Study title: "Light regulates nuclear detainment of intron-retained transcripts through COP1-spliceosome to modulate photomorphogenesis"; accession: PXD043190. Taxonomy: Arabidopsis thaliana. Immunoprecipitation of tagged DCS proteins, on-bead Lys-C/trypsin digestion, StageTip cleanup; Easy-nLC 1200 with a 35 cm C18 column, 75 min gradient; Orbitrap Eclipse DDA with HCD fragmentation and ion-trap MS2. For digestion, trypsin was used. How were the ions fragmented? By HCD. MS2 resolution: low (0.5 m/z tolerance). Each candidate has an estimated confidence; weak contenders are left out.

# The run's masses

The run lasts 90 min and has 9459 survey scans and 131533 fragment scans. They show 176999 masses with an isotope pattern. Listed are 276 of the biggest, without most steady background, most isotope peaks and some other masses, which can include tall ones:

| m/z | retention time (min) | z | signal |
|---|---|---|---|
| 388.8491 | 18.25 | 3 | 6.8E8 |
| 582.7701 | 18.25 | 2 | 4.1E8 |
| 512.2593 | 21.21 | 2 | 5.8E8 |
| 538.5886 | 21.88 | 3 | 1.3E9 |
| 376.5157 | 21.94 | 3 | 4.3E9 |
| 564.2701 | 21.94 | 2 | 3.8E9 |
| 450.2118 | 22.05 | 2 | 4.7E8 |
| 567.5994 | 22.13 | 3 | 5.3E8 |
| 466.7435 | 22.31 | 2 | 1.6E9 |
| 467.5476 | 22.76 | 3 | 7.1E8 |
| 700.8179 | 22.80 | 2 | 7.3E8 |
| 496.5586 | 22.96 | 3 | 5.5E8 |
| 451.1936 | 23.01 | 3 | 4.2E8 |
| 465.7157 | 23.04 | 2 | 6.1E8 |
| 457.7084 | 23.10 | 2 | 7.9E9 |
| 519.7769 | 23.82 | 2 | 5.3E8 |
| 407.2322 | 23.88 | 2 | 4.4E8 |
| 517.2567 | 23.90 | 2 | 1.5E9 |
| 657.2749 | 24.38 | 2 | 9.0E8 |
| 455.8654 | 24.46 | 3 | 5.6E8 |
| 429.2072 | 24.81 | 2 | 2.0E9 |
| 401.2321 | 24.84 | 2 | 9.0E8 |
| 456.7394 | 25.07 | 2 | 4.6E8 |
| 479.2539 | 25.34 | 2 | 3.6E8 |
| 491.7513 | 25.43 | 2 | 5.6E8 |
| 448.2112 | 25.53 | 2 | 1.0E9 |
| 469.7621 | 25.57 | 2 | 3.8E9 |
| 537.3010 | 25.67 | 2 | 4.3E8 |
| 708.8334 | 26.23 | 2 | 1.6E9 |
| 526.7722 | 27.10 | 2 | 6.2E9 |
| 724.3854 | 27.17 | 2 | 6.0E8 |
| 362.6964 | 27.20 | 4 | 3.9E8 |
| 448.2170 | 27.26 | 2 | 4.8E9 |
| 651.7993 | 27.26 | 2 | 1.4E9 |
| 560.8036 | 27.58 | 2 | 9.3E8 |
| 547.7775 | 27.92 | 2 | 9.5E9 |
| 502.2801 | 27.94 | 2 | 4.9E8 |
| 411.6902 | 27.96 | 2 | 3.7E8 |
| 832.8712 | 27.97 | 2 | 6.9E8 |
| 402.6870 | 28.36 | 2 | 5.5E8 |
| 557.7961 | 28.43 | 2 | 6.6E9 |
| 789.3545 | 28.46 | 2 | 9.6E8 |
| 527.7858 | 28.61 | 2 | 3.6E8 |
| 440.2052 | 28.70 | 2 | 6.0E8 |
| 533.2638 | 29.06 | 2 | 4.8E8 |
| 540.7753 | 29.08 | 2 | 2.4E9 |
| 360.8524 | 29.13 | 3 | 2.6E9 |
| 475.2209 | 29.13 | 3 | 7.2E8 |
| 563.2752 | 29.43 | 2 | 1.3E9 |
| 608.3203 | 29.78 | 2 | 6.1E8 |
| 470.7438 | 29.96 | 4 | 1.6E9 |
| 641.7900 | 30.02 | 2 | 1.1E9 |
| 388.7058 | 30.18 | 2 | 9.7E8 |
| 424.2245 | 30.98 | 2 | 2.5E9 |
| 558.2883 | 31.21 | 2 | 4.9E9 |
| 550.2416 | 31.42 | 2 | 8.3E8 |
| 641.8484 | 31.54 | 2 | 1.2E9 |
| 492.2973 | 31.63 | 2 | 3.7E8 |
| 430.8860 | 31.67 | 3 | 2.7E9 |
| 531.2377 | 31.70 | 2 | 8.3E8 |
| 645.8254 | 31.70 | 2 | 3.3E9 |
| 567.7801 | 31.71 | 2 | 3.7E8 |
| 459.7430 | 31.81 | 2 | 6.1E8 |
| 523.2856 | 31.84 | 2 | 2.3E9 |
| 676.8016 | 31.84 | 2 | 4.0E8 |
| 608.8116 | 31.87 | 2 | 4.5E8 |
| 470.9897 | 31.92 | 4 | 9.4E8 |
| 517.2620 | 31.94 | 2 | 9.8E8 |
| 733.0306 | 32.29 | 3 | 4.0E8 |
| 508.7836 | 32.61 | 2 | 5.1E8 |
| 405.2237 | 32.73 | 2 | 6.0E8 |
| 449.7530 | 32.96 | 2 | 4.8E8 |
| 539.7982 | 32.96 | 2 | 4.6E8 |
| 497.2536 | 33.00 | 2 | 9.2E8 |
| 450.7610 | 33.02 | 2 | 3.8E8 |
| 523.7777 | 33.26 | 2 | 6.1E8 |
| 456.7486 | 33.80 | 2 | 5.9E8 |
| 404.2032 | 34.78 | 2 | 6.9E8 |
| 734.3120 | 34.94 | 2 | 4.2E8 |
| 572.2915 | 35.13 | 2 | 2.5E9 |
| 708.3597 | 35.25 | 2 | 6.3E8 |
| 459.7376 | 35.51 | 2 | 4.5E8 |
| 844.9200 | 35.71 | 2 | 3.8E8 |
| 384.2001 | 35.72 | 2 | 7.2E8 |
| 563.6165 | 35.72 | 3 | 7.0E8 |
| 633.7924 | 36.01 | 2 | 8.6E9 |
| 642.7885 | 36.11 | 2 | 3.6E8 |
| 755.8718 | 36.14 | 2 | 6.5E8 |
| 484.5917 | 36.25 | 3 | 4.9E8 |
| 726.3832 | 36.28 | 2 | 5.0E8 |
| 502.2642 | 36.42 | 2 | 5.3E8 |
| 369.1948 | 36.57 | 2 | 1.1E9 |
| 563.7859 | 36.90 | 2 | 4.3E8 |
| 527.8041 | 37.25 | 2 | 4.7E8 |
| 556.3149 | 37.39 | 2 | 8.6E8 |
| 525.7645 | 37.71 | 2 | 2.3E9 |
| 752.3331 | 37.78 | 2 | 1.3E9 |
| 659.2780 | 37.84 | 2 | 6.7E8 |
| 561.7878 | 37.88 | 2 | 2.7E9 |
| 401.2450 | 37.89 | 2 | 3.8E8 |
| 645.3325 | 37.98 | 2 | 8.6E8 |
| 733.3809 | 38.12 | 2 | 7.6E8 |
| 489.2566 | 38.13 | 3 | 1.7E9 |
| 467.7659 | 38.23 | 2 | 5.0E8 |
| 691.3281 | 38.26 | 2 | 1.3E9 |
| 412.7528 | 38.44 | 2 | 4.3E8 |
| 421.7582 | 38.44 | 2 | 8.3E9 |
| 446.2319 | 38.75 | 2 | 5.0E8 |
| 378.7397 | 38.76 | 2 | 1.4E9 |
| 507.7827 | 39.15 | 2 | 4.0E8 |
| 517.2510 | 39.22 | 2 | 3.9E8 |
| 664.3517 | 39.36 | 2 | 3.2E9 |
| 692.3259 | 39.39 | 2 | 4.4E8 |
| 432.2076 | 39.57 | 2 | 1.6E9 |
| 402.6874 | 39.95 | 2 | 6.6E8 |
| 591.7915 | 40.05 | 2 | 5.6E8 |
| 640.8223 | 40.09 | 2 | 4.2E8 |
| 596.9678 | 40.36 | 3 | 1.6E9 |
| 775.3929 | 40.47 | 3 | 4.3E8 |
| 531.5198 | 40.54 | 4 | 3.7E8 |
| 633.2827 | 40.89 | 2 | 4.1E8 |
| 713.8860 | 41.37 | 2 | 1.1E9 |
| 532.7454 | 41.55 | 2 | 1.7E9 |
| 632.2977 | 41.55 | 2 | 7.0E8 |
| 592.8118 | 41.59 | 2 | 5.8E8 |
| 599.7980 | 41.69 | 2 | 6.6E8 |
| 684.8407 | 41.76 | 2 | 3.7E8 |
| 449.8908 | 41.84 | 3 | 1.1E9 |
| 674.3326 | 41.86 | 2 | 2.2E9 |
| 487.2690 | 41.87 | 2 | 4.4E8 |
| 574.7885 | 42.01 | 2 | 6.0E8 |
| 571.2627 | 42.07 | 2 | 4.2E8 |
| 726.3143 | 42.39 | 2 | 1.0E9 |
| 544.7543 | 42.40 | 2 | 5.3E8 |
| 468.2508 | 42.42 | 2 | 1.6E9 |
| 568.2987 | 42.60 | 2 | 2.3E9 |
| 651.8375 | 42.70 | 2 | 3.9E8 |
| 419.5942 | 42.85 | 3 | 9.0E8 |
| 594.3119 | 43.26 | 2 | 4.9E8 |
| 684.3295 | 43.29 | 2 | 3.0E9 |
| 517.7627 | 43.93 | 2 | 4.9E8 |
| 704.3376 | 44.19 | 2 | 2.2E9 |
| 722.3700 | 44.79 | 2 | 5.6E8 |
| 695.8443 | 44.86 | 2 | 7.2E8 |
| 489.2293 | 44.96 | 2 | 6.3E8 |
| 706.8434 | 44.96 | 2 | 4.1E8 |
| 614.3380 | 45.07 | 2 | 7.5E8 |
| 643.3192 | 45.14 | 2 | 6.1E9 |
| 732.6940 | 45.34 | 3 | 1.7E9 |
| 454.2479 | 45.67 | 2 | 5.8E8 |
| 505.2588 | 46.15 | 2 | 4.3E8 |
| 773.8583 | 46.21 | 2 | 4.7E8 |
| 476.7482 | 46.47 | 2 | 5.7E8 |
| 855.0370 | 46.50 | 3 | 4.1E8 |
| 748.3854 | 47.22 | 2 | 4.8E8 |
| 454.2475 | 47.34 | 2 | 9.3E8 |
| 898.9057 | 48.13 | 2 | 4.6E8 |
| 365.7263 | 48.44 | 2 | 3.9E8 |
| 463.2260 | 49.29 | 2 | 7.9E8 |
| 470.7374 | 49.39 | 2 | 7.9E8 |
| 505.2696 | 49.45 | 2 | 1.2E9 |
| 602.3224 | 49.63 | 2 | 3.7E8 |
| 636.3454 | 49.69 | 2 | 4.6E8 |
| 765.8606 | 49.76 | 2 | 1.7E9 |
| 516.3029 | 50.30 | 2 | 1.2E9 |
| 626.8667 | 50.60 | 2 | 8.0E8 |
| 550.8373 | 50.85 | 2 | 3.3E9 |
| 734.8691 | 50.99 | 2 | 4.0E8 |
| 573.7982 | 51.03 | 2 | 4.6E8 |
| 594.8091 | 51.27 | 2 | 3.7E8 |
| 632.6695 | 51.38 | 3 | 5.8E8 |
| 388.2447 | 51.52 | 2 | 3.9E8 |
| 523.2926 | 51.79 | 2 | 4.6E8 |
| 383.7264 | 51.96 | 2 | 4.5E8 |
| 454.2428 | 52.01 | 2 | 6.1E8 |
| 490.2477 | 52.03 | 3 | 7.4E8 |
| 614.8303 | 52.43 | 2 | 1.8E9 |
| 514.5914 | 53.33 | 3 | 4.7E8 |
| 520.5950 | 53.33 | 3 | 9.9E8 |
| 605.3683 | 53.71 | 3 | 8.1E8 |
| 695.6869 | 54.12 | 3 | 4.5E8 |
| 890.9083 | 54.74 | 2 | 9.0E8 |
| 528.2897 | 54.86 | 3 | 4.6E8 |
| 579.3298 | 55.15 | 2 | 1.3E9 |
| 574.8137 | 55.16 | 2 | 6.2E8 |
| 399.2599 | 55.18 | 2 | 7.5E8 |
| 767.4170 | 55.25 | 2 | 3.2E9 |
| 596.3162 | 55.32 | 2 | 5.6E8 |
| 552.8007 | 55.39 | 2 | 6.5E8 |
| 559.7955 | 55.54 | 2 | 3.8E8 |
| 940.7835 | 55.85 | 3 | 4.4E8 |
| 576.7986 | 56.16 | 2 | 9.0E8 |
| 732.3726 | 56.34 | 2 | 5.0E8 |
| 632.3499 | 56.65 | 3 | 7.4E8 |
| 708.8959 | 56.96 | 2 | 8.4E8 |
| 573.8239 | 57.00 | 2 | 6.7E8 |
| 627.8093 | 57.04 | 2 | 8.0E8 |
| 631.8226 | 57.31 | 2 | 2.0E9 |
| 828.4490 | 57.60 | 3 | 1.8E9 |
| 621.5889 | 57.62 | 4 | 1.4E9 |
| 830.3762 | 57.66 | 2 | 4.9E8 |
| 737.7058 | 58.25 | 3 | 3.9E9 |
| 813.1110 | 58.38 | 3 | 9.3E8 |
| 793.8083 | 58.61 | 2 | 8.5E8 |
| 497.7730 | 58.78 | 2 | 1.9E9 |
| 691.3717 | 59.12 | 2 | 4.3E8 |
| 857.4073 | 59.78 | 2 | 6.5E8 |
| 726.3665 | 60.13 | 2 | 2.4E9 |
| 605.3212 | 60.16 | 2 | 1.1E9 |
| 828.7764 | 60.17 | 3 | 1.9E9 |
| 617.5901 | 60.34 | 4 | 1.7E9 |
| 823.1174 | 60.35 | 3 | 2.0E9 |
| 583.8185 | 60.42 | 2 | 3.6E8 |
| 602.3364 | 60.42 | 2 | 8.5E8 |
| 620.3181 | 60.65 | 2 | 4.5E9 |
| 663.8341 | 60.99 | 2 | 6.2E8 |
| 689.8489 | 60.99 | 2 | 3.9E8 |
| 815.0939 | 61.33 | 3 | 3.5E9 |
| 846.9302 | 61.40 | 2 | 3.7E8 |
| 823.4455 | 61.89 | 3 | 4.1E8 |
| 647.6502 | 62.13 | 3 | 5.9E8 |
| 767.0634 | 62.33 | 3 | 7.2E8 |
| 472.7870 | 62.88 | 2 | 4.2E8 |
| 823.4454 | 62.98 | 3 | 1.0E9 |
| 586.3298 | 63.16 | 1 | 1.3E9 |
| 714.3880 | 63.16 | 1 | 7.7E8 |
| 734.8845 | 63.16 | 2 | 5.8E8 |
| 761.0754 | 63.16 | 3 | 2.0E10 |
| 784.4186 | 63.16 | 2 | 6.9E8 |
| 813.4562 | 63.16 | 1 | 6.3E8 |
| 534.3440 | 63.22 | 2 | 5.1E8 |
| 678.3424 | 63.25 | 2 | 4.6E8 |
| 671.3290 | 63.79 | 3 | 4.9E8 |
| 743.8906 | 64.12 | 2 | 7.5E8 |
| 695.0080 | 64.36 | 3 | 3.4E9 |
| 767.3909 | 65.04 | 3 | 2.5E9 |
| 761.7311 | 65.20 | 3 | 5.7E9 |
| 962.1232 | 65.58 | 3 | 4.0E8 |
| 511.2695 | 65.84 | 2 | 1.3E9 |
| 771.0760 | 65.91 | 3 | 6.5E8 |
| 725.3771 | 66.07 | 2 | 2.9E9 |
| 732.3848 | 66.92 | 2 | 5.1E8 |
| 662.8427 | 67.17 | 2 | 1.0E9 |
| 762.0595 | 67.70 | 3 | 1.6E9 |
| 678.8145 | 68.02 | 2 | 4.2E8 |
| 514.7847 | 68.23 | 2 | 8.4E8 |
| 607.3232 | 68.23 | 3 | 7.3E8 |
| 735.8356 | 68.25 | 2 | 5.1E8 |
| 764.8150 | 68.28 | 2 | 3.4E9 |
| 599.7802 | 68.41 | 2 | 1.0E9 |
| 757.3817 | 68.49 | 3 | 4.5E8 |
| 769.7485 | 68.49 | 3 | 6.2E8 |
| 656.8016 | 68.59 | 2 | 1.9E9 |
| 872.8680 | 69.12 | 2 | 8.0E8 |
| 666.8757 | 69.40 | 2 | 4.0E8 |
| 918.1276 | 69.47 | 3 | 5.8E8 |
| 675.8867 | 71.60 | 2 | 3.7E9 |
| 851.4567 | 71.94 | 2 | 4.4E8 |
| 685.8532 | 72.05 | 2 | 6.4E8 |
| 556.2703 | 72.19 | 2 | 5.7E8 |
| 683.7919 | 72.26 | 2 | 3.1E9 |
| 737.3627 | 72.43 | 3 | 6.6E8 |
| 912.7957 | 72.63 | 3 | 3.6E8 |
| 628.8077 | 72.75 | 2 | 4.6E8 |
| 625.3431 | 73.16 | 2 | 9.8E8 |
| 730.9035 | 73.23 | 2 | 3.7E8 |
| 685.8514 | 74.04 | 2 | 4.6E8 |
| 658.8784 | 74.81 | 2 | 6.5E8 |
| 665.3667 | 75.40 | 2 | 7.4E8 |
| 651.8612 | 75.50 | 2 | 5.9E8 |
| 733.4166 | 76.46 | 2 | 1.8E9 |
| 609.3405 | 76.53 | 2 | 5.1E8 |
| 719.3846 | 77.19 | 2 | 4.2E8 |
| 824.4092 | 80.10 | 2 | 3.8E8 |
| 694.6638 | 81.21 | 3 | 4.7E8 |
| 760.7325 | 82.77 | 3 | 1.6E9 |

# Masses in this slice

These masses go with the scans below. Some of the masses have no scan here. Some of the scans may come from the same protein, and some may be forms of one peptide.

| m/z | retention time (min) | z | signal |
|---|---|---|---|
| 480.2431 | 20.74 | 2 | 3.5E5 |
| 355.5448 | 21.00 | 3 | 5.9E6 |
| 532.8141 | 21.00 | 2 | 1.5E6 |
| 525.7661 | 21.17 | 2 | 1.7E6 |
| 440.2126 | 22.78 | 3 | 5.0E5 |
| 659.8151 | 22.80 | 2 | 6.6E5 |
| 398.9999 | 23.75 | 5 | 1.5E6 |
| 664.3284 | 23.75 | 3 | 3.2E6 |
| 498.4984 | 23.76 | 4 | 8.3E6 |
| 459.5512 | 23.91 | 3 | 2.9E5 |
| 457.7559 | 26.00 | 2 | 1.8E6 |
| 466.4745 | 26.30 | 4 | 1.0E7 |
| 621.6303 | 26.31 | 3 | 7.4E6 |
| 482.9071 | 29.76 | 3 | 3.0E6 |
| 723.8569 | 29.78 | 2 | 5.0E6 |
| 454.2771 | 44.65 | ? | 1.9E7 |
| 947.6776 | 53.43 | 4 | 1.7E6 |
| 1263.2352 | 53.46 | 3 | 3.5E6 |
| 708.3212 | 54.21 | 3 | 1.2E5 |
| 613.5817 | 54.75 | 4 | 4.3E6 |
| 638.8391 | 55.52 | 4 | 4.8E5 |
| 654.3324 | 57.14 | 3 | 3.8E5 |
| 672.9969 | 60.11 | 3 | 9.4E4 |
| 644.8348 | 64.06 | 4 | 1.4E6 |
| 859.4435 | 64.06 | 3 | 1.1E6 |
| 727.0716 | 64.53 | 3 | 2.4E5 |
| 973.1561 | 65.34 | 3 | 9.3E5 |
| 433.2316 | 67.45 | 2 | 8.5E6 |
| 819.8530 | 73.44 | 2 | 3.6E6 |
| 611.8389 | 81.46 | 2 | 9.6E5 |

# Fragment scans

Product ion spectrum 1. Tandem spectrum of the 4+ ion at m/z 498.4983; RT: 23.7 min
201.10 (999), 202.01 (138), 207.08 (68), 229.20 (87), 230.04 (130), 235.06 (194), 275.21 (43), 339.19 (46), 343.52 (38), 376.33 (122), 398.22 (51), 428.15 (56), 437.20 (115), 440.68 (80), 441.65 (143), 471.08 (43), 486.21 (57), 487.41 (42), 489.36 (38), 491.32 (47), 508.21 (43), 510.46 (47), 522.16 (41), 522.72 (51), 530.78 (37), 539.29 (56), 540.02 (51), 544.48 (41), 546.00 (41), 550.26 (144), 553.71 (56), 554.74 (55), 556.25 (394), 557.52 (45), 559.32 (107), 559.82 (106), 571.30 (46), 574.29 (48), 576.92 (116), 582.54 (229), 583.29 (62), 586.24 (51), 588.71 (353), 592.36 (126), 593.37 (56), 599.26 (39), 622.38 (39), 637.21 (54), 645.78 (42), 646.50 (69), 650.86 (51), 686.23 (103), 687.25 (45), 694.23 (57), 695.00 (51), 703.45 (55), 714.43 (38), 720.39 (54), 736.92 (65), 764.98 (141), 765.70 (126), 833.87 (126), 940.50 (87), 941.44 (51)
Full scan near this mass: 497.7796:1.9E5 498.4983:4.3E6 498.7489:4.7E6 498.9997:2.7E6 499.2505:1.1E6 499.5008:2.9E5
Fragment matches: a2 201.10 | b2 229.20 | y2 275.21 | y3 376.33 | y4 491.32 | y15+++ 556.25 | b6-H2O 559.32 | y16+++ 588.71 | y5 592.36 | y5 iso1 593.37 | b7 714.43 | y6 720.39 | y14++ 764.98 | y15++ 833.87 | y8 940.50 | y8 iso1 941.44
Top candidate: DLPHGGHLSHGYQTDTKK
Conf.: 99%

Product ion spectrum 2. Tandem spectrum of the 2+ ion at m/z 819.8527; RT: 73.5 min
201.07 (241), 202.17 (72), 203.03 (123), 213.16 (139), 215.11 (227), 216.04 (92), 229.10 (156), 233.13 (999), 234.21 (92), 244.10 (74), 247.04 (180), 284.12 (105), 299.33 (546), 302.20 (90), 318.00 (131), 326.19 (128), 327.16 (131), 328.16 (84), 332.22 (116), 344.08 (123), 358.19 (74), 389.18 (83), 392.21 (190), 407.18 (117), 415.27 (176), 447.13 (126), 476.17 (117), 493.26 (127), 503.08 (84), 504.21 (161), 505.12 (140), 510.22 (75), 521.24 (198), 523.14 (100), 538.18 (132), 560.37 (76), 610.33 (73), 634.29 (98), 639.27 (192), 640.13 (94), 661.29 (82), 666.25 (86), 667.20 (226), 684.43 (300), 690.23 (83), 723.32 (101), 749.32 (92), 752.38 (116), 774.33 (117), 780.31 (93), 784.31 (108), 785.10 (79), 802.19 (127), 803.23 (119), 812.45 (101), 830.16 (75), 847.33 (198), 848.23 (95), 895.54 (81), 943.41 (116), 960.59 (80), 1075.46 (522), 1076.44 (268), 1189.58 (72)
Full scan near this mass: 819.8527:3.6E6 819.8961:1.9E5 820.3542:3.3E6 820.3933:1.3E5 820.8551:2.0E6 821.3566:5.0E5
Fragment matches: y2-H2O 215.11 | y2 233.13 | a2 299.33 | b2 327.16 | y4-H2O 415.27 | b5-NH3 538.18 | y6-H2O 661.29 | b6-H2O 666.25 | b6-NH3 667.20 | b6 684.43 | b7 847.33 | b7 iso1 848.23 | b8-NH3 943.41 | b8 960.59 | b9 1075.46 | b9 iso1 1076.44 | b10-NH3 1189.58
Top candidate: YYGGNEYIDMAETL
Conf.: 90%

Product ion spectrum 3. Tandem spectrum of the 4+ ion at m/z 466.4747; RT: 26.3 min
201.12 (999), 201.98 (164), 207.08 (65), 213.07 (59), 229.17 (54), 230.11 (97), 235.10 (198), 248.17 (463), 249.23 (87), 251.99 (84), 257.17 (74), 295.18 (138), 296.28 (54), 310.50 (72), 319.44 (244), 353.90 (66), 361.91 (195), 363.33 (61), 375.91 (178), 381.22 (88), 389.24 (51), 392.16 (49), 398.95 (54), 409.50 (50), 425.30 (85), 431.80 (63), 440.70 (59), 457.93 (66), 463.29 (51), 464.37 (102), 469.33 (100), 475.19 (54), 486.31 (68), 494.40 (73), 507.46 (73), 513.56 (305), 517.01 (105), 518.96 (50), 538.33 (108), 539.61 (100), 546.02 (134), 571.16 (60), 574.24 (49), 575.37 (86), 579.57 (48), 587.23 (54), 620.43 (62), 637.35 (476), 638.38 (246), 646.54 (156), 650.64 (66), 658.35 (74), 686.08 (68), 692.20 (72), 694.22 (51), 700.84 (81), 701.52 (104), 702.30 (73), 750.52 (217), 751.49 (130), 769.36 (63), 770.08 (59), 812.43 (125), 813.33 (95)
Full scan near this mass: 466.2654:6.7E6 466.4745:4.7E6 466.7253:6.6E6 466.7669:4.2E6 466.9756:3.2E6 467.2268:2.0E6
Against scan 1, the neutral mass is about 128.09 Da lighter. Shared peaks include that scan's b2. Moved by the same mass, divided by the ion's charge: scan 1's y3 to 248.17 (y2 here), y4 to 363.33 (y3 here), y5 to 464.37 (y4 here), y8 to 812.43 (y7 here), y15++ to 769.36 (y14++ here).
Fragment matches: a2 201.12 | b2 229.17 | y2-H2O 230.11 | y2 248.17 | y3 363.33 | b9++ 457.93 | b4 463.29 | y4 464.37 | y14+++ 513.56 | y9++ 518.96 | b11-H2O++ or y15+++ 546.02 | y10++ or y5-NH3 575.37 | y14++ 769.36 | y7 812.43
Top candidate: DLPHGGHLSHGYQTDTK
Conf.: 99%

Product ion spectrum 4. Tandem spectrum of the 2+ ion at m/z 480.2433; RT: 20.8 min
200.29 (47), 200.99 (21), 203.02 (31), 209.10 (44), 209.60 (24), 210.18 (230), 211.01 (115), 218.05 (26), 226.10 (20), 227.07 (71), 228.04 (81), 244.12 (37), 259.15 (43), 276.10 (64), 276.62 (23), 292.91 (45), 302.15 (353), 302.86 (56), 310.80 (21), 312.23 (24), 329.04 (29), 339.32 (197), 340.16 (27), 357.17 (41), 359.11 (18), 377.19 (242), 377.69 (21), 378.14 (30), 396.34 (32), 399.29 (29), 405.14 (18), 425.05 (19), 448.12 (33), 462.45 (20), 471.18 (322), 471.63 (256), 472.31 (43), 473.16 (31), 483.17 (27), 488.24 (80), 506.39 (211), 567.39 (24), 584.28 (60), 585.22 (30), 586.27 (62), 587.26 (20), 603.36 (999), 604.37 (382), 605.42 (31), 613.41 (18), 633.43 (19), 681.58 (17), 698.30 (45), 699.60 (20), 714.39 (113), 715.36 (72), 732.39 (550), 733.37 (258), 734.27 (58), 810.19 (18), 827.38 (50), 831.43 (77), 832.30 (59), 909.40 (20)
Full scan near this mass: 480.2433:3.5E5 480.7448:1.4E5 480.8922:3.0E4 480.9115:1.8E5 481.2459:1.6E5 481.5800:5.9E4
Fragment matches: b2-H2O 210.18 | b2 228.04 | y2-NH3 259.15 | y2 276.10 | y5++ 302.15 | b3-H2O 339.32 | b3 357.17 | y3 377.19 | precursor-H2O++ 471.18 | y4-H2O 488.24 | y4 506.39 | y5-NH3 586.27 | y5-NH3 iso1 587.26 | y5 603.36 | y5 iso1 604.37 | y6-H2O 714.39 | y6 732.39 | y6 iso1 733.37 | y7 831.43
Top candidate: QVEPETTR
Conf.: 98%

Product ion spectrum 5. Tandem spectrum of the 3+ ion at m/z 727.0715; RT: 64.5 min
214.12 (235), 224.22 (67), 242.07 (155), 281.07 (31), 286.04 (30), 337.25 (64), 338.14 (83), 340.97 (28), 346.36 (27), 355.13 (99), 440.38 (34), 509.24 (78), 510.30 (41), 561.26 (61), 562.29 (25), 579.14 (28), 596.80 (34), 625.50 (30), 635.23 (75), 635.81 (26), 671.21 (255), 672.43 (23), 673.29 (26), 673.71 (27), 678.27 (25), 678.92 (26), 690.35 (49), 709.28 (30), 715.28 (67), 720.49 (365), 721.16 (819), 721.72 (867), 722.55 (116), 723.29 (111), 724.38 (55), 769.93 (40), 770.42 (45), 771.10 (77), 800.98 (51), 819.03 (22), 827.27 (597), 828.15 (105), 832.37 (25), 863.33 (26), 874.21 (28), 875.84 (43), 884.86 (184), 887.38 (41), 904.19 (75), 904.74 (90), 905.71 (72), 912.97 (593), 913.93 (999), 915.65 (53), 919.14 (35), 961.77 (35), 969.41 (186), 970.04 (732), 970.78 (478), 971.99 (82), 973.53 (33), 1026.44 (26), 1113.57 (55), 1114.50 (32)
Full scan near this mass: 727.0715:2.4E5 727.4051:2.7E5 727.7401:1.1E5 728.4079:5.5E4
Fragment matches: a2 or y2-H2O 214.12 | b2-H2O 224.22 | b2 242.07 | b3-H2O 337.25 | b3-NH3 338.14 | b3 355.13 | y5 561.26 | y5 iso1 562.29 | y12++ 671.21 | y6-NH3 673.29 | y6 690.35 | y13++ 720.49 | precursor-H2O+++ 721.16 | b7-NH3 723.29 | b7-NH3 iso1 724.38 | y14++ 769.93 | y15++ 827.27 | y16++ 884.86 | y17++ 912.97 | y18++ 969.41 | y10 1113.57 | y10 iso1 1114.50
Top candidate: QLIGDNVVARPQVVEVVMGR
Conf.: 99%

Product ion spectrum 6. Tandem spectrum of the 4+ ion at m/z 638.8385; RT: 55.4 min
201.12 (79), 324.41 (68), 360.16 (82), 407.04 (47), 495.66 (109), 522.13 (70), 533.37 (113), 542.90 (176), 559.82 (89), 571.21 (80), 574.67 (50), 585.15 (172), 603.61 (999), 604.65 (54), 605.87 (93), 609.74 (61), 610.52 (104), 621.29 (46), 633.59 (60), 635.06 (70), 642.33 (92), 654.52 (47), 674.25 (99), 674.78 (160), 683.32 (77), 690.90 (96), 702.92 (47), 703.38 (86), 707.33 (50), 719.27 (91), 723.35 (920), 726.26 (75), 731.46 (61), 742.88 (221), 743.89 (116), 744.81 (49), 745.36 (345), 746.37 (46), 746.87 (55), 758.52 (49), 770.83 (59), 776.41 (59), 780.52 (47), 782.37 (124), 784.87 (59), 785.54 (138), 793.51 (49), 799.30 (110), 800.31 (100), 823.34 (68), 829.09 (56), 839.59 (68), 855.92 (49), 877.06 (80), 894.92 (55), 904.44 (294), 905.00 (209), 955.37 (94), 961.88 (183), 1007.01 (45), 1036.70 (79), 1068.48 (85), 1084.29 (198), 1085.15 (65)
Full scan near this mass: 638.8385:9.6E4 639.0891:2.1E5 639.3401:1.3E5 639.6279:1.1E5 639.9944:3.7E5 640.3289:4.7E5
Fragment matches: b2 201.12 | y13+++ 495.66 | y5 533.37 | y15+++ 571.21 | b11++ or y16+++ 603.61 | y11++ 609.74 | y12++ 674.78 | y18+++ 690.90 | b13++ or b19+++ 703.38 | y19+++ 723.35 | y13++ 742.88 | b7 745.36 | b7 iso1 746.37 | y14++ 799.30 | y15++ 855.92 | y16++ 904.44 | b9 955.37 | y17++ 961.88 | b10 1068.48 | y19++ 1084.29
Top candidate: TVGKPFDPLLHEAISREESEAVK
Conf.: 99%

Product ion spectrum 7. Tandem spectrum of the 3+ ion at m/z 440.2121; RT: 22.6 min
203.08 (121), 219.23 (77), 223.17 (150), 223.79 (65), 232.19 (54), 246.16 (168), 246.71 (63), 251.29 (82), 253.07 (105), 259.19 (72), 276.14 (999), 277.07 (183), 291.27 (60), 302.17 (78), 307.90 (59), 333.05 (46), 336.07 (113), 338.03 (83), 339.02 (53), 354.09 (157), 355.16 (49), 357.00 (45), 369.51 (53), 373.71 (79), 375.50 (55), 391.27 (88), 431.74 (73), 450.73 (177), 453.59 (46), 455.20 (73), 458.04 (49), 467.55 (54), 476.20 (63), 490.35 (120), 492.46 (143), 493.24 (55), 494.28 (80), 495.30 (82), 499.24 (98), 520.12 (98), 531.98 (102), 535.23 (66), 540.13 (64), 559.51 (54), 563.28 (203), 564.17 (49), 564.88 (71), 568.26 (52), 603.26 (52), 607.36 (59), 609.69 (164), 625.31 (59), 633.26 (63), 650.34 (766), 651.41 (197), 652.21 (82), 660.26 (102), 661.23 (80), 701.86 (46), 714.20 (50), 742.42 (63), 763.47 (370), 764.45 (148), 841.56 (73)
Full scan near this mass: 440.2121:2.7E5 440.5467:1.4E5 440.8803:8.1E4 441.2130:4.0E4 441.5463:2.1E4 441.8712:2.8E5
Fragment matches: b2 203.08 | y2-NH3 259.19 | y2 or a3 276.14 | y3 391.27 | y8++ 450.73 | y4 492.46 | y5 563.28 | y5 iso1 564.17 | y11++ 609.69 | y6 650.34 | y6 iso1 651.41 | y7 763.47 | y7 iso1 764.45
Top candidate: TTTDHLSATDTR
Conf.: 99%

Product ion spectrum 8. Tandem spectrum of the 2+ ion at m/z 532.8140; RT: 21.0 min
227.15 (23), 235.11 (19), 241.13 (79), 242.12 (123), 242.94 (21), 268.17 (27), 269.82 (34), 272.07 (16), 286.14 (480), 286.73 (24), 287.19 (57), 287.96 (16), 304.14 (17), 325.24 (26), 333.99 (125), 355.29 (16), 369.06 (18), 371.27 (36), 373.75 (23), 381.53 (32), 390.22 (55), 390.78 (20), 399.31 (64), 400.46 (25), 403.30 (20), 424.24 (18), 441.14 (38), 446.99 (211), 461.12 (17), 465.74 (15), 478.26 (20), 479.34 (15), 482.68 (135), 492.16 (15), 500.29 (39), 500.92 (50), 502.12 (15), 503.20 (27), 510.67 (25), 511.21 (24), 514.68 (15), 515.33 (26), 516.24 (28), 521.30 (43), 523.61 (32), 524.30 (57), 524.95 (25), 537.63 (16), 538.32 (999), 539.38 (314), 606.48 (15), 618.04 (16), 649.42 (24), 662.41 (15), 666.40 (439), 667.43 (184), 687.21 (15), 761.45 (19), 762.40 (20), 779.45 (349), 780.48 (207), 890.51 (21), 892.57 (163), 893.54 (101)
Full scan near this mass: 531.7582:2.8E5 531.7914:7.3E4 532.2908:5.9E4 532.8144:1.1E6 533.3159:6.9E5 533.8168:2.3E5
Fragment matches: b3-H2O 268.17 | y4++ 269.82 | b3 286.14 | y5++ 333.99 | a4 371.27 | y6++ 390.22 | b4 399.31 | y3 441.14 | y7++ 446.99 | y8++ 482.68 | y4-NH3 521.30 | y4 538.32 | y4 iso1 539.38 | y5-NH3 649.42 | y5 666.40 | y5 iso1 667.43 | y6-NH3 762.40 | y6 779.45 | y6 iso1 780.48 | b8 890.51 | y7 892.57 | y7 iso1 893.54
Top candidate: TALLKPHER
Conf.: 99%

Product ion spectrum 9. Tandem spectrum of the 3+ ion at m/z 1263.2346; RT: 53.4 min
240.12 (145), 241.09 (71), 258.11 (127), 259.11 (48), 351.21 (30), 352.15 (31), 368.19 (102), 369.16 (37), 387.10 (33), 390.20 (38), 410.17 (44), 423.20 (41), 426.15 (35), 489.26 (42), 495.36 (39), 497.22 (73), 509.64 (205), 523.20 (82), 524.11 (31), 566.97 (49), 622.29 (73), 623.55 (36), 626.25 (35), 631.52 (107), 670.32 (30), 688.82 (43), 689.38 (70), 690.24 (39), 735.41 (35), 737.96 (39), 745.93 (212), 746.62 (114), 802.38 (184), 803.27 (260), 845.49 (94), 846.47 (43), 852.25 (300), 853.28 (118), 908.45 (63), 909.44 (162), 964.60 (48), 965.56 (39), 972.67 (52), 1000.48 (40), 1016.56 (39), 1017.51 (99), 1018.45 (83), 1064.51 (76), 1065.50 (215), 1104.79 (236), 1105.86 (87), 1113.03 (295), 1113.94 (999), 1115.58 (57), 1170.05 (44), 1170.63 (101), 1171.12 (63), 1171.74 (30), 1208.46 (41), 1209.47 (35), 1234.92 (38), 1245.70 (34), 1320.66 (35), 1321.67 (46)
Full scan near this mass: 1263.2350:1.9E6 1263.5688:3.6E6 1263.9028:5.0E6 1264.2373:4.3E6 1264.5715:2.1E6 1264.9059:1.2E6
Fragment matches: b2-H2O 240.12 | b3-H2O 368.19 | y3 390.20 | y7++ 423.20 | y4 489.26 | b4-H2O 497.22 | y9++ 509.64 | y10++ 566.97 | b5-H2O 626.25 | y11++ 631.52 | y12++ 688.82 | y6 689.38 | y6 iso1 690.24 | y13++ 745.93 | y14++ 802.38 | y7 845.49 | y7 iso1 846.47 | y15++ 852.25 | y16++ 908.45 | y17++ 972.67 | y9-NH3 1000.48 | y9 1017.51 | y19++ 1064.51 | y20++ 1113.03 | y10-NH3 1115.58 | y21++ 1170.05
Top candidate: EQQEEGNEGFDGENPPSQIVINDEDGDRTVVNTR
Conf.: 99%

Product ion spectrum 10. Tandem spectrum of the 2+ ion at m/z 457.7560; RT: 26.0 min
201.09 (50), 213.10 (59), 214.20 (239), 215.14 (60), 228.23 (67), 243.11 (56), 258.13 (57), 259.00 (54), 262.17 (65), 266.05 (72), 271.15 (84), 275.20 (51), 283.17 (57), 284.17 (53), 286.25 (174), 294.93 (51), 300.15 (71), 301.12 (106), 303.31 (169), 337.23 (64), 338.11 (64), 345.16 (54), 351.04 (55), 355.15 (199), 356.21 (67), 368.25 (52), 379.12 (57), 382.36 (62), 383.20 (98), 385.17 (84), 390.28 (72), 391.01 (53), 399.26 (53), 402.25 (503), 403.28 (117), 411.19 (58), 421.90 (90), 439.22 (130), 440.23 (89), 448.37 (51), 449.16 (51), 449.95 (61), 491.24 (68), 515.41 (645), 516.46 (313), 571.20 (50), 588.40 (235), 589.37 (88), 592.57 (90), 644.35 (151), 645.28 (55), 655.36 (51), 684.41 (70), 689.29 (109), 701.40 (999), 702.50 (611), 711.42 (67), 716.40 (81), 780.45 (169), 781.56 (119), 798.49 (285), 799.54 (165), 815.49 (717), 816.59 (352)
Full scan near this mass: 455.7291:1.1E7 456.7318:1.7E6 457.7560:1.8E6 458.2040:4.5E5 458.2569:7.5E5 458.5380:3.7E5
Fragment matches: b2 214.20 | a3 243.11 | b3 271.15 | y2-NH3 286.25 | y2 303.31 | b4-NH3 383.20 | y3-NH3 385.17 | y3 402.25 | y3 iso1 403.28 | y4 515.41 | y5 644.35 | y5 iso1 645.28 | y6-NH3 684.41 | y6 701.40 | y7-NH3 798.49 | y7-NH3 iso1 799.54 | y7 815.49 | y7 iso1 816.59
Top candidate: VNGEIVQR
Conf.: 99%

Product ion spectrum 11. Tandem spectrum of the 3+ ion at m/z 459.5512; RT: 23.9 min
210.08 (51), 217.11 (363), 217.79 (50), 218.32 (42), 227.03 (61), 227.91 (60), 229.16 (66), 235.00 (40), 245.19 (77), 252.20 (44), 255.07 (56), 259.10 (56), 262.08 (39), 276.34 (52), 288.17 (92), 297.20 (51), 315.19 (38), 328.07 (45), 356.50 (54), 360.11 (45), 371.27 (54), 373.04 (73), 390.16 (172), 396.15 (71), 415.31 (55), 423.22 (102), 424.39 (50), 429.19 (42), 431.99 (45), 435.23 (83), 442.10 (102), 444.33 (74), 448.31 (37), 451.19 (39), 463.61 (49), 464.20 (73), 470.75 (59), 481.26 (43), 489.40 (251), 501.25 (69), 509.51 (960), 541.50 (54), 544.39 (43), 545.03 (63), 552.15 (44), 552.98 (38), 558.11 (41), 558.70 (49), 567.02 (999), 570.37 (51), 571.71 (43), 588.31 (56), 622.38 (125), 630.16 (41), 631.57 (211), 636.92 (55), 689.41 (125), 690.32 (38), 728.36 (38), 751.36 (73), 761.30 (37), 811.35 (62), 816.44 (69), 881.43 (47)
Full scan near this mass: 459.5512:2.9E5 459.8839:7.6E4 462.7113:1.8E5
Compared with scan 9, this peptide measures about 2411.05 Da lighter. Shared peaks include that scan's y3, y4, y6, y7++, y9++, y10++ and y11++.
Fragment matches: a2 217.11 | y2 276.34 | b3 360.11 | y3 390.16 | y7++ 423.22 | y4 489.40 | y9++ 509.51 | y10++ 567.02 | y5 588.31 | y11-H2O++ 622.38 | y11++ 631.57 | y6 689.41 | y6 iso1 690.32
Top candidate: DEDGDRTVVNTR
Conf.: 99%

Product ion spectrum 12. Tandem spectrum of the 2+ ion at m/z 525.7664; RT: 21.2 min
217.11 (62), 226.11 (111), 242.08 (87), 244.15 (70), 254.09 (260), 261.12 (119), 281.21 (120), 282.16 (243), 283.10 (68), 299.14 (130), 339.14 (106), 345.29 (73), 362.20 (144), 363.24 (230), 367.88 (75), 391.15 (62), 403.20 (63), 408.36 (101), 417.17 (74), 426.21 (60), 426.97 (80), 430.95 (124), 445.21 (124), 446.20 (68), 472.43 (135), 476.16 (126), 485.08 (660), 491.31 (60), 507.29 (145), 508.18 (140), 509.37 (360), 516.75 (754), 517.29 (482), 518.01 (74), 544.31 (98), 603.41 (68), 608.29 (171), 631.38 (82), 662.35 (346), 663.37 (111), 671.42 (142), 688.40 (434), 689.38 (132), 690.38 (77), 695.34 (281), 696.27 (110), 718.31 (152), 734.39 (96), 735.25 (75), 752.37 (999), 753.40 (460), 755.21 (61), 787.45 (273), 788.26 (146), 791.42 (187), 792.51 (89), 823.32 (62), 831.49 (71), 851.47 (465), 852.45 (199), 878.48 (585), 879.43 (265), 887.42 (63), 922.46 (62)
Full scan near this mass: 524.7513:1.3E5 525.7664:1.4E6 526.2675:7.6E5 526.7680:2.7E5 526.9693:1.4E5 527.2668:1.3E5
Fragment matches: y2-NH3 244.15 | y2 261.12 | b3-H2O 281.21 | b3-NH3 282.16 | b3 299.14 | b4-NH3 339.14 | y3 362.20 | y4-H2O 491.31 | y4 509.37 | precursor-H2O++ 516.75 | y5 608.29 | b7-H2O 671.42 | y6 695.34 | y6 iso1 696.27 | y7-H2O 734.39 | y7 752.37 | y7 iso1 753.40 | y8 851.47 | y8 iso1 852.45 | b9-NH3 887.42 | y9 922.46
Top candidate: QAVGSVM(+15.99)TNK
Conf.: 99%

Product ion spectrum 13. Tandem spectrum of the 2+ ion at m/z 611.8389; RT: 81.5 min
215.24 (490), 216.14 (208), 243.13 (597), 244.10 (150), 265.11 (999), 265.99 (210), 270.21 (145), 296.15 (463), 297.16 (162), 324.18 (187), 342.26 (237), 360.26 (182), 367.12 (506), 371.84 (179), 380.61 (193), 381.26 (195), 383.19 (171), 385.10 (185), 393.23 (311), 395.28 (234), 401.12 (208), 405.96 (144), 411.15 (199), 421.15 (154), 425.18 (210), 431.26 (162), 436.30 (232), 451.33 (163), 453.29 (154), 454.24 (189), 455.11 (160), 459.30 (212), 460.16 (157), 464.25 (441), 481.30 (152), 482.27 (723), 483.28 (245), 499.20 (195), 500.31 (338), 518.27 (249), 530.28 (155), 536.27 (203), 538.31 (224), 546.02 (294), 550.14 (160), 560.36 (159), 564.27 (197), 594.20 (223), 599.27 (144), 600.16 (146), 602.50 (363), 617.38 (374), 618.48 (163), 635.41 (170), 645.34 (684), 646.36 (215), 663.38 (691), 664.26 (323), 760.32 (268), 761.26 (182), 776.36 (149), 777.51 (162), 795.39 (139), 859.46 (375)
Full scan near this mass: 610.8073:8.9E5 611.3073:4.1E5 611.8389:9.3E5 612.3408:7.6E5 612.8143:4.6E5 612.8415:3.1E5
Fragment matches: a2 215.24 | b2 243.13 | y2 265.11 | b3-H2O 324.18 | b3 342.26 | b4-H2O 411.15 | b5-H2O 482.27 | b5-H2O iso1 483.28 | b5 500.31 | y5 560.36 | precursor-H2O++ 602.50 | b6-H2O 645.34 | b6-H2O iso1 646.36 | b6 663.38 | b6 iso1 664.26 | b7 760.32 | b8 859.46
Top candidate: EIVSAYPVVVF
Conf.: 99%

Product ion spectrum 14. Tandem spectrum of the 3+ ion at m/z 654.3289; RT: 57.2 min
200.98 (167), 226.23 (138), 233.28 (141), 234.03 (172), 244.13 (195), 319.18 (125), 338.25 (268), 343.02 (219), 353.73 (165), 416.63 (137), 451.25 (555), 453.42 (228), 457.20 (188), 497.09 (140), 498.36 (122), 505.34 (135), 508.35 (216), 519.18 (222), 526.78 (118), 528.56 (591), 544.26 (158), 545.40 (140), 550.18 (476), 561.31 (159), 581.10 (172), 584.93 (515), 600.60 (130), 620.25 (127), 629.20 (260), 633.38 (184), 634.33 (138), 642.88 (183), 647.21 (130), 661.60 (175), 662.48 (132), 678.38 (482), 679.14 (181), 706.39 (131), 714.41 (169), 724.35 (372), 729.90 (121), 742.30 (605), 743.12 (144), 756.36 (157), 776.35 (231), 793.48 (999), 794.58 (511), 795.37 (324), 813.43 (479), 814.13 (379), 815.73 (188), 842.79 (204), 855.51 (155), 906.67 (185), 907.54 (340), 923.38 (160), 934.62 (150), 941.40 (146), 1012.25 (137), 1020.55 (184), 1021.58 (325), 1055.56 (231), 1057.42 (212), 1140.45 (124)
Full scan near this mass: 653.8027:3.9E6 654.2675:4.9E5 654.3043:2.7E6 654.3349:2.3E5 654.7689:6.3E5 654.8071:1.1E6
Fragment matches: y3++ 226.23 | y2 338.25 | y3 451.25 | b10++ 528.56 | y4 550.18 | b11++ 584.93 | b6 629.20 | b12-H2O++ 633.38 | y5 678.38 | b13++ 706.39 | a7 714.41 | b7-H2O 724.35 | b7 742.30 | b7 iso1 743.12 | b14++ 756.36 | y6-NH3 776.35 | y6 793.48 | y6 iso1 794.58 | b8 813.43 | y7 906.67 | b9 941.40 | y8 1020.55 | b10 1055.56
Top candidate: STDHSTLAQNLDQVIYR
Conf.: 99%

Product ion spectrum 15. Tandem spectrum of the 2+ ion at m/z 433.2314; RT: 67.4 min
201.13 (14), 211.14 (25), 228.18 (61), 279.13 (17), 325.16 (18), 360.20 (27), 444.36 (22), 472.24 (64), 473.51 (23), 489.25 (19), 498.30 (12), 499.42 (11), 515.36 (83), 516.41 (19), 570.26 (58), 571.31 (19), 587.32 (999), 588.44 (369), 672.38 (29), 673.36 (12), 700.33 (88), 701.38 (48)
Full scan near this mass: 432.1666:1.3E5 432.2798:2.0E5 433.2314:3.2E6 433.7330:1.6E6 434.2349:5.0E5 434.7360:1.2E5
Fragment matches: nothing assigned
Top candidate: no reliable match

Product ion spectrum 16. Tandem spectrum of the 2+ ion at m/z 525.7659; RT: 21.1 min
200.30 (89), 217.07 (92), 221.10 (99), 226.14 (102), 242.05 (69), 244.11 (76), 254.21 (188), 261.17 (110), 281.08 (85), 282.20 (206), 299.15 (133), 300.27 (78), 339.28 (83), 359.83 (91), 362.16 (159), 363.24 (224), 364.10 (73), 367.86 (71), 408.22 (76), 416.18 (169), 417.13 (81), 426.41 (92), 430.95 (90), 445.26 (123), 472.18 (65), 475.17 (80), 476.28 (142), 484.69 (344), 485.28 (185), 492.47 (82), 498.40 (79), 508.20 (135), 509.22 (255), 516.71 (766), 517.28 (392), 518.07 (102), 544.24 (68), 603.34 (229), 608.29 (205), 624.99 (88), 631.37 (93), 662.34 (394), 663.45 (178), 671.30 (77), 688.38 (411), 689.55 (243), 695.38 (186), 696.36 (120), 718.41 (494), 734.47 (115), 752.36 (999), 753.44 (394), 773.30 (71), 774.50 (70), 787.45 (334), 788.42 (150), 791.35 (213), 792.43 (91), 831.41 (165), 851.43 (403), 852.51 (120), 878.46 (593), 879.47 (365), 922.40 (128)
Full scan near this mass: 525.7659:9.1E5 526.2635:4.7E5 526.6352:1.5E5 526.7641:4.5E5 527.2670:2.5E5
The same precursor as scan 12 and at about the same time. Shared peaks include that scan's y2, y3, y4, y5, y6, y7, y8 and y9.
Fragment matches: y2-NH3 244.11 | y2 261.17 | b3-H2O 281.08 | b3-NH3 282.20 | b3 299.15 | b4-NH3 or y6-H2O++ 339.28 | y3 362.16 | y7-H2O++ 367.86 | y8++ 426.41 | y4 509.22 | precursor-H2O++ 516.71 | y5 608.29 | b7-H2O 671.30 | y6 695.38 | y7 752.36 | y7 iso1 753.44 | b8-NH3 773.30 | y8 851.43 | y8 iso1 852.51 | y9 922.40
Top candidate: QAVGSVM(+15.99)TNK
Conf.: 99%

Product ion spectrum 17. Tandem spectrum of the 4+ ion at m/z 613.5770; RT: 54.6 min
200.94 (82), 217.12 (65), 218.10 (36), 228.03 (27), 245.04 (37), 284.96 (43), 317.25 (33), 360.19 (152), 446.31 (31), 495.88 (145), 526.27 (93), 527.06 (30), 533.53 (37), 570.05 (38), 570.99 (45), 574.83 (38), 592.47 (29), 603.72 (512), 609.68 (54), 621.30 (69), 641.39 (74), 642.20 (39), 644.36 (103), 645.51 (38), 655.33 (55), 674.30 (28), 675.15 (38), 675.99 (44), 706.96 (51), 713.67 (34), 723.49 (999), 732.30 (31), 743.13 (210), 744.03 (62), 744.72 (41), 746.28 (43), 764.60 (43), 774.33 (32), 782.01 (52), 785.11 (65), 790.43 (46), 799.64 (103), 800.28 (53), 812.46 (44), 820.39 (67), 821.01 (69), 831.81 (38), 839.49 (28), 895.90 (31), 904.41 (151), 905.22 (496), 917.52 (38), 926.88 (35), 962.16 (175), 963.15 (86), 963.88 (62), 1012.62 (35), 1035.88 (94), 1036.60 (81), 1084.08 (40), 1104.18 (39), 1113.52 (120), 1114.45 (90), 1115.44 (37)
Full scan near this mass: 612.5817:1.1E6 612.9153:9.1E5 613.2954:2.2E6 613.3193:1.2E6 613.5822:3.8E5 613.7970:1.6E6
Relative to scan 6, this peptide measures about 101.05 Da lighter. Recurring here: scan 6's y12++, y13++, y13+++, y14++, y16++, y17++ and y19++.
Fragment matches: y3 317.25 | y4 446.31 | y13+++ 495.88 | y16+++ 603.72 | y12++ 674.30 | y19+++ or b7-H2O 723.49 | y13++ 743.13 | y7-NH3 774.33 | y14++ 799.64 | y16++ 904.41 | y17++ 962.16 | y18++ 1035.88 | y19++ 1084.08
Top candidate: VGKPFDPLLHEAISREESEAVK
Conf.: 99%

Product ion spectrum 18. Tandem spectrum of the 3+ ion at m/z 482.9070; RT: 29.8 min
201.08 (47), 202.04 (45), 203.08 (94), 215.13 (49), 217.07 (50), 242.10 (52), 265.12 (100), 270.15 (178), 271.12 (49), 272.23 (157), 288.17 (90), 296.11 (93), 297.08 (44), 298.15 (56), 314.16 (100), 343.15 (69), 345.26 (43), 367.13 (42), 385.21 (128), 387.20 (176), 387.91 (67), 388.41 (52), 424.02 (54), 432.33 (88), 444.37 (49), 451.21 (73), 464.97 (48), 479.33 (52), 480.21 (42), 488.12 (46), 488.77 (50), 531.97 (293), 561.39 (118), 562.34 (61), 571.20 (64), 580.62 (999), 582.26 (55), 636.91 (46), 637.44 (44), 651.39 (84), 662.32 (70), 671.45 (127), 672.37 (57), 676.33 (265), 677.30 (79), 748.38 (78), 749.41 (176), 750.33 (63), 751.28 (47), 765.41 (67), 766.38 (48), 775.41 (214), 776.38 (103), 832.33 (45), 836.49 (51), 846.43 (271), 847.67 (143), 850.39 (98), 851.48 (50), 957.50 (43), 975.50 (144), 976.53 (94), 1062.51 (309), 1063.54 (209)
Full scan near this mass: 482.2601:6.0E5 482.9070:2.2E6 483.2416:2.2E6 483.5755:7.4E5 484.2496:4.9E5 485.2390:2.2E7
Fragment matches: b3-H2O 270.15 | b3 288.17 | b4 385.21 | y10+++ 387.20 | y3 432.33 | y9++ 531.97 | y4 561.39 | y10++ 580.62 | y12-H2O++ 671.45 | y5 676.33 | y5 iso1 677.30 | y6 775.41 | y6 iso1 776.38 | y7 846.43 | y8-H2O 957.50 | y8 975.50 | y8 iso1 976.53 | y9 1062.51 | y9 iso1 1063.54
Top candidate: SSLPSEAVDEKER
Conf.: 99%

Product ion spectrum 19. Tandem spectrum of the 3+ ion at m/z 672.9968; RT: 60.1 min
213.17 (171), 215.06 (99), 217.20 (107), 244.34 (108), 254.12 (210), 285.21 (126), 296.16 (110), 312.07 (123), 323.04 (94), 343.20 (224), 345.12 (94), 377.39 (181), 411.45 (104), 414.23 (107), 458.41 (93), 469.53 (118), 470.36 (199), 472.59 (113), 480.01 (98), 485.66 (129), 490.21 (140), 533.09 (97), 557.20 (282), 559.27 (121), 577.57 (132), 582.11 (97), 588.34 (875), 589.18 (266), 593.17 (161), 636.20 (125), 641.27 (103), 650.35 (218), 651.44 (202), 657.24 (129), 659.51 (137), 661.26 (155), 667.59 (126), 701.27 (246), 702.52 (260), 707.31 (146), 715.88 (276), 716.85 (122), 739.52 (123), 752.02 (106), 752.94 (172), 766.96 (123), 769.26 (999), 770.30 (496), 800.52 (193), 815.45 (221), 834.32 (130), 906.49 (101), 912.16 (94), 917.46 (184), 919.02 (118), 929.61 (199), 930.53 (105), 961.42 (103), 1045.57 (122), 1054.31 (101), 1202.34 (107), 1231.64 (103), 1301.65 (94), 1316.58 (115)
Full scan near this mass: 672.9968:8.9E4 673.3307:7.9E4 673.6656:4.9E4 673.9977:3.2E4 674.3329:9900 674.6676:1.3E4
Fragment matches: b2 254.12 | y3-H2O 414.23 | b5 557.20 | y5 588.34 | y5 iso1 589.18 | y6 701.27 | b7 769.26 | b7 iso1 770.30 | y7 815.45 | y8 929.61 | y8 iso1 930.53 | b12 1316.58
Top candidate: RPTDSPDFGDNNLVGWVK
Conf.: 99%

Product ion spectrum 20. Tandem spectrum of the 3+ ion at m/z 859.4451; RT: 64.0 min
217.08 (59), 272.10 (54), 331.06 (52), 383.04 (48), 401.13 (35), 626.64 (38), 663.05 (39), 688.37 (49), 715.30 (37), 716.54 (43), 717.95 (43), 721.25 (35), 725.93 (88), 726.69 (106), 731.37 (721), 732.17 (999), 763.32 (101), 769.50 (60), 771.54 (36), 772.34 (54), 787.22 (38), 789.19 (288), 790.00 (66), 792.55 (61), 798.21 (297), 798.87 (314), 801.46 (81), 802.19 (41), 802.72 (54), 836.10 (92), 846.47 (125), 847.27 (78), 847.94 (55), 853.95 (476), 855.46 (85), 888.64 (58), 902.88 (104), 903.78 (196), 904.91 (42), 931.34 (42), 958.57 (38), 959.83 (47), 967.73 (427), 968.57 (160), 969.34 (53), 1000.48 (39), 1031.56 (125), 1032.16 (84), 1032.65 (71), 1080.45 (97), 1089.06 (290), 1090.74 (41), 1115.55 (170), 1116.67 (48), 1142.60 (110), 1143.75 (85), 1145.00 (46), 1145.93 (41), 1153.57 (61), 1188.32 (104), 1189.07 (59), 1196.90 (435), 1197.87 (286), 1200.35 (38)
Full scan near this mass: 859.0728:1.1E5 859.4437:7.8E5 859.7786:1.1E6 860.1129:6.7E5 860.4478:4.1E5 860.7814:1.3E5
Fragment matches: b3 272.10 | b12++ 717.95 | y12++ 731.37 | b7 772.34 | y13++ 789.19 | y20+++ 798.21 | y7 801.46 | y21+++ 836.10 | y14++ 846.47 | b15++ 888.64 | y15++ 902.88 | y16++ 967.73 | b9 1000.48 | y17++ 1031.56 | b10 1115.55 | b10 iso1 1116.67 | y10 1142.60 | y10 iso1 1143.75 | y20++ 1196.90
Top candidate: AISENKELDDYRPEDISLSLLR
Conf.: 99%

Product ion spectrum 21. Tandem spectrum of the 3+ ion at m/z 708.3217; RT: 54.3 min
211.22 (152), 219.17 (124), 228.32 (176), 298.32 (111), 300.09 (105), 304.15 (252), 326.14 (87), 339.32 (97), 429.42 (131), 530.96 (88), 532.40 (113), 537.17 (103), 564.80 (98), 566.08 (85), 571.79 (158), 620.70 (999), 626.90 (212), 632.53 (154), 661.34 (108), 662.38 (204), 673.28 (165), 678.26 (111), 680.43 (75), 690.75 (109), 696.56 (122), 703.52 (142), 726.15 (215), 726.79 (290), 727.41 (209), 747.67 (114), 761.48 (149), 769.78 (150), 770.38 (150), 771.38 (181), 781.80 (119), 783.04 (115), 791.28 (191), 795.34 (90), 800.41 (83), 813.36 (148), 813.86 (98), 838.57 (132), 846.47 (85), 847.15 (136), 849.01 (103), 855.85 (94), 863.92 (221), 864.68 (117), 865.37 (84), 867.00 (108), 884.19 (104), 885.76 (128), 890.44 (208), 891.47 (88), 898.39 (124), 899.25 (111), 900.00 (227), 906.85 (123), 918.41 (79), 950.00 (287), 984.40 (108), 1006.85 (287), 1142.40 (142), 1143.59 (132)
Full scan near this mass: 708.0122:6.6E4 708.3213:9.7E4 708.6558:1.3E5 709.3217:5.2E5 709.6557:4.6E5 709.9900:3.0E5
Fragment matches: b2-H2O 211.22 | a3 298.32 | y2 304.15 | b3 326.14 | y10++ 564.80 | y6 662.38 | y12++ 678.26 | y13++ 726.79 | y7 761.48 | y15++ 813.86 | y16++ 863.92 | y8 898.39
Top candidate: (+42.01)-ADPATSSPLLDDHVGGEDER
Conf.: 99%

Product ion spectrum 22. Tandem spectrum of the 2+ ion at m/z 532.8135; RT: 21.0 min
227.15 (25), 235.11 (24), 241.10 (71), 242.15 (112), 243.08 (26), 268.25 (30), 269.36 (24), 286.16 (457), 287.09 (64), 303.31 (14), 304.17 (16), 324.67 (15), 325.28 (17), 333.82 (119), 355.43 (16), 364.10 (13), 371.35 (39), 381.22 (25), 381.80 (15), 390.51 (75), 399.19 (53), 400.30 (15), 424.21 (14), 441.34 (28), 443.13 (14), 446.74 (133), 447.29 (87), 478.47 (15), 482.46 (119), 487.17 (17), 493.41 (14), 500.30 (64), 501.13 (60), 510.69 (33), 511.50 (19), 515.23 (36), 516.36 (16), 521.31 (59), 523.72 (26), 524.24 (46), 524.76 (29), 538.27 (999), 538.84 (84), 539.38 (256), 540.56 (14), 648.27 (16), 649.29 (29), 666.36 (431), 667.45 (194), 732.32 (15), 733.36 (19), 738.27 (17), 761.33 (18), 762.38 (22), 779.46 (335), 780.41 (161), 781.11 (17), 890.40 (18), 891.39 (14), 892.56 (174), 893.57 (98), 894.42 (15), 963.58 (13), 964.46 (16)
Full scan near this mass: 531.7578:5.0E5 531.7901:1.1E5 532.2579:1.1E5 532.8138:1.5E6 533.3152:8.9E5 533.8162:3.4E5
Same precursor as scan 8 and at about the same time. The peaks in common include scan 8's y3, y4, y5, y5++, y6, y7, y7++ and y8++.
Fragment matches: b3-H2O 268.25 | b3 286.16 | y5++ 333.82 | a4 371.35 | b4 399.19 | b4 iso1 400.30 | y3 441.34 | y7++ 446.74 | y8++ 482.46 | y4-NH3 521.31 | precursor-H2O++ 523.72 | y4 538.27 | y5-NH3 649.29 | y5 666.36 | y5 iso1 667.45 | y6-NH3 762.38 | y6 779.46 | y6 iso1 780.41 | y7 892.56 | y7 iso1 893.57
Top candidate: TALLKPHER
Conf.: 99%

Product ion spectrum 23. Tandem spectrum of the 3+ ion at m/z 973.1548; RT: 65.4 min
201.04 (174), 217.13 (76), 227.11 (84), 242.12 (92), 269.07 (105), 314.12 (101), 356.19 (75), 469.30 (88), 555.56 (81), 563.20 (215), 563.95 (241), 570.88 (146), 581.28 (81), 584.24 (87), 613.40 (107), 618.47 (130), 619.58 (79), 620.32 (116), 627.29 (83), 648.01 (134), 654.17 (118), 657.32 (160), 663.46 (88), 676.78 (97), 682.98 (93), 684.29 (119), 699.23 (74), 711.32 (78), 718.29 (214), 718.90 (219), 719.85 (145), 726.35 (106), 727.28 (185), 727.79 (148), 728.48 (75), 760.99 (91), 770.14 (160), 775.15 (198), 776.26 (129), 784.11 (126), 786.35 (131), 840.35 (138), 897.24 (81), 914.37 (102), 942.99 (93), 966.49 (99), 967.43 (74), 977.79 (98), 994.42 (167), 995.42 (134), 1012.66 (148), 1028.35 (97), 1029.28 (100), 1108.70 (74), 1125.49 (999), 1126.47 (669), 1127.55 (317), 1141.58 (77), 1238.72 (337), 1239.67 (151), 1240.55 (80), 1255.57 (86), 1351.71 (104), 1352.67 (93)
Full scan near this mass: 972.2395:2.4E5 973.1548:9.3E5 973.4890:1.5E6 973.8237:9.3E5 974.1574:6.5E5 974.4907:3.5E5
Fragment matches: b2 201.04 | y2 269.07 | b3 314.12 | y3 356.19 | y4 469.30 | y10++ 563.20 | b10++ 570.88 | y5 584.24 | b6 613.40 | b12++ or y12++ 676.78 | y6 699.23 | b13-H2O++ 718.29 | b7 726.35 | b13++ 727.28 | b14++ 784.11 | y7 786.35 | b15++ 840.35 | y8 914.37 | b9-H2O 966.49 | b9-H2O iso1 967.43 | y9 1028.35 | y10 1125.49 | y10 iso1 1126.47 | y11 or y22++ 1238.72 | b11 1255.57 | y12 1351.71
Top candidate: AEIQGNLEERDPTILLPNQSDDISHL
Conf.: 99%

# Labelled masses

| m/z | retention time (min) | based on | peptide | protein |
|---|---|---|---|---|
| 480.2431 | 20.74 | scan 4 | QVEPETTR | PP2A5 |
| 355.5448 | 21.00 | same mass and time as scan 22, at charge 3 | TALLKPHER | SHM1 (or a close relative) |
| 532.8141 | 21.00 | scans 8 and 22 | TALLKPHER | SHM1 (or a close relative) |
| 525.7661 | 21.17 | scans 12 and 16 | QAVGSVM(+15.99)TNK | SHM1 (or a close relative) |
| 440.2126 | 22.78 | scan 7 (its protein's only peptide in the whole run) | TTTDHLSATDTR | PUB 62/63 C-terminal domain-containing protein (Q9LT19) (rests on one peptide) |
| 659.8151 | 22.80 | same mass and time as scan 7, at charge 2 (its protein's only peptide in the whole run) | TTTDHLSATDTR | PUB 62/63 C-terminal domain-containing protein (Q9LT19) (rests on one peptide) |
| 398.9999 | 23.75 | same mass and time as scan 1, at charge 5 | DLPHGGHLSHGYQTDTKK | SHM1 (or a close relative) |
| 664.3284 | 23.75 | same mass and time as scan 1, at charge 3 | DLPHGGHLSHGYQTDTKK | SHM1 (or a close relative) |
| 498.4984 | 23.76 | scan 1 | DLPHGGHLSHGYQTDTKK | SHM1 (or a close relative) |
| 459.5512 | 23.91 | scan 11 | DEDGDRTVVNTR | At1g73885 (Q8L713) |
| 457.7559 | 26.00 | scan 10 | VNGEIVQR | MORF2 (or a close relative) |
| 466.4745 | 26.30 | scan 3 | DLPHGGHLSHGYQTDTK | SHM1 (or a close relative) |
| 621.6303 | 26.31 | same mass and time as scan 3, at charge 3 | DLPHGGHLSHGYQTDTK | SHM1 (or a close relative) |
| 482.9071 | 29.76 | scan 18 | SSLPSEAVDEKER | SHM1 |
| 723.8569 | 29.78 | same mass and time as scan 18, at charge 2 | SSLPSEAVDEKER | SHM1 |
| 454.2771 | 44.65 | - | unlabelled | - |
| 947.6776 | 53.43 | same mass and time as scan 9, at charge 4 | EQQEEGNEGFDGENPPSQIVINDEDGDRTVVNTR | At1g73885 (Q8L713) |
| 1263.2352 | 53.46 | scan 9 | EQQEEGNEGFDGENPPSQIVINDEDGDRTVVNTR | At1g73885 (Q8L713) |
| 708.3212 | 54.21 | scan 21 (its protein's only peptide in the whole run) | (+42.01)-ADPATSSPLLDDHVGGEDER | DTX19 (rests on one peptide) |
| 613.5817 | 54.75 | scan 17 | VGKPFDPLLHEAISREESEAVK | GrpE protein homolog (A0A5S9WM58) |
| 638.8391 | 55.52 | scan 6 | TVGKPFDPLLHEAISREESEAVK | GrpE protein homolog (A0A5S9WM58) |
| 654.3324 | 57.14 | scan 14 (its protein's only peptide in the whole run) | STDHSTLAQNLDQVIYR | CALS3 (rests on one peptide) |
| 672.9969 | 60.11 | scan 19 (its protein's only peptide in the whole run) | RPTDSPDFGDNNLVGWVK | BRI1 (rests on one peptide) |
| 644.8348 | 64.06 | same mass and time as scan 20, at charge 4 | AISENKELDDYRPEDISLSLLR | PANK2 |
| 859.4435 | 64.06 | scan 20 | AISENKELDDYRPEDISLSLLR | PANK2 |
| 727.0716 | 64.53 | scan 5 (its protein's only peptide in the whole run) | QLIGDNVVARPQVVEVVMGR | hypothetical protein (A0A178UYG0) (rests on one peptide) |
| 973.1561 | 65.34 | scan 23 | AEIQGNLEERDPTILLPNQSDDISHL | PANK2 |
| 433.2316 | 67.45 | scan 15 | unlabelled | - |
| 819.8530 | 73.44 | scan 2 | YYGGNEYIDMAETL | SHM1 (or a close relative) |
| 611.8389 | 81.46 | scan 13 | EIVSAYPVVVF | GRXC1 |

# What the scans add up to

- Scans 1, 2, 3, 8, 12, 16, 18 and 22: 6 peptides of Serine hydroxymethyltransferase 1, mitochondrial (SHM1, Q9SZJ5). These scans cover residues 30-42, 92-101, 111-124, 158-166 and 171-188 of its 517 residues. 5 of the peptides could also come from a close relative.
- Scans 6 and 17: 2 peptides of GrpE protein homolog (C24_LOCUS3506, A0A5S9WM58). These scans cover residues 211-233 of its 279 residues.
- Scans 9 and 11: 2 peptides of At1g73885 (Q8L713). These scans cover residues 74-107 of its 212 residues.
- Scans 20 and 23: 2 peptides of Pantothenate kinase 2 (PANK2, Q8L5Y9). These scans cover residues 55-80 and 332-353 of its 901 residues.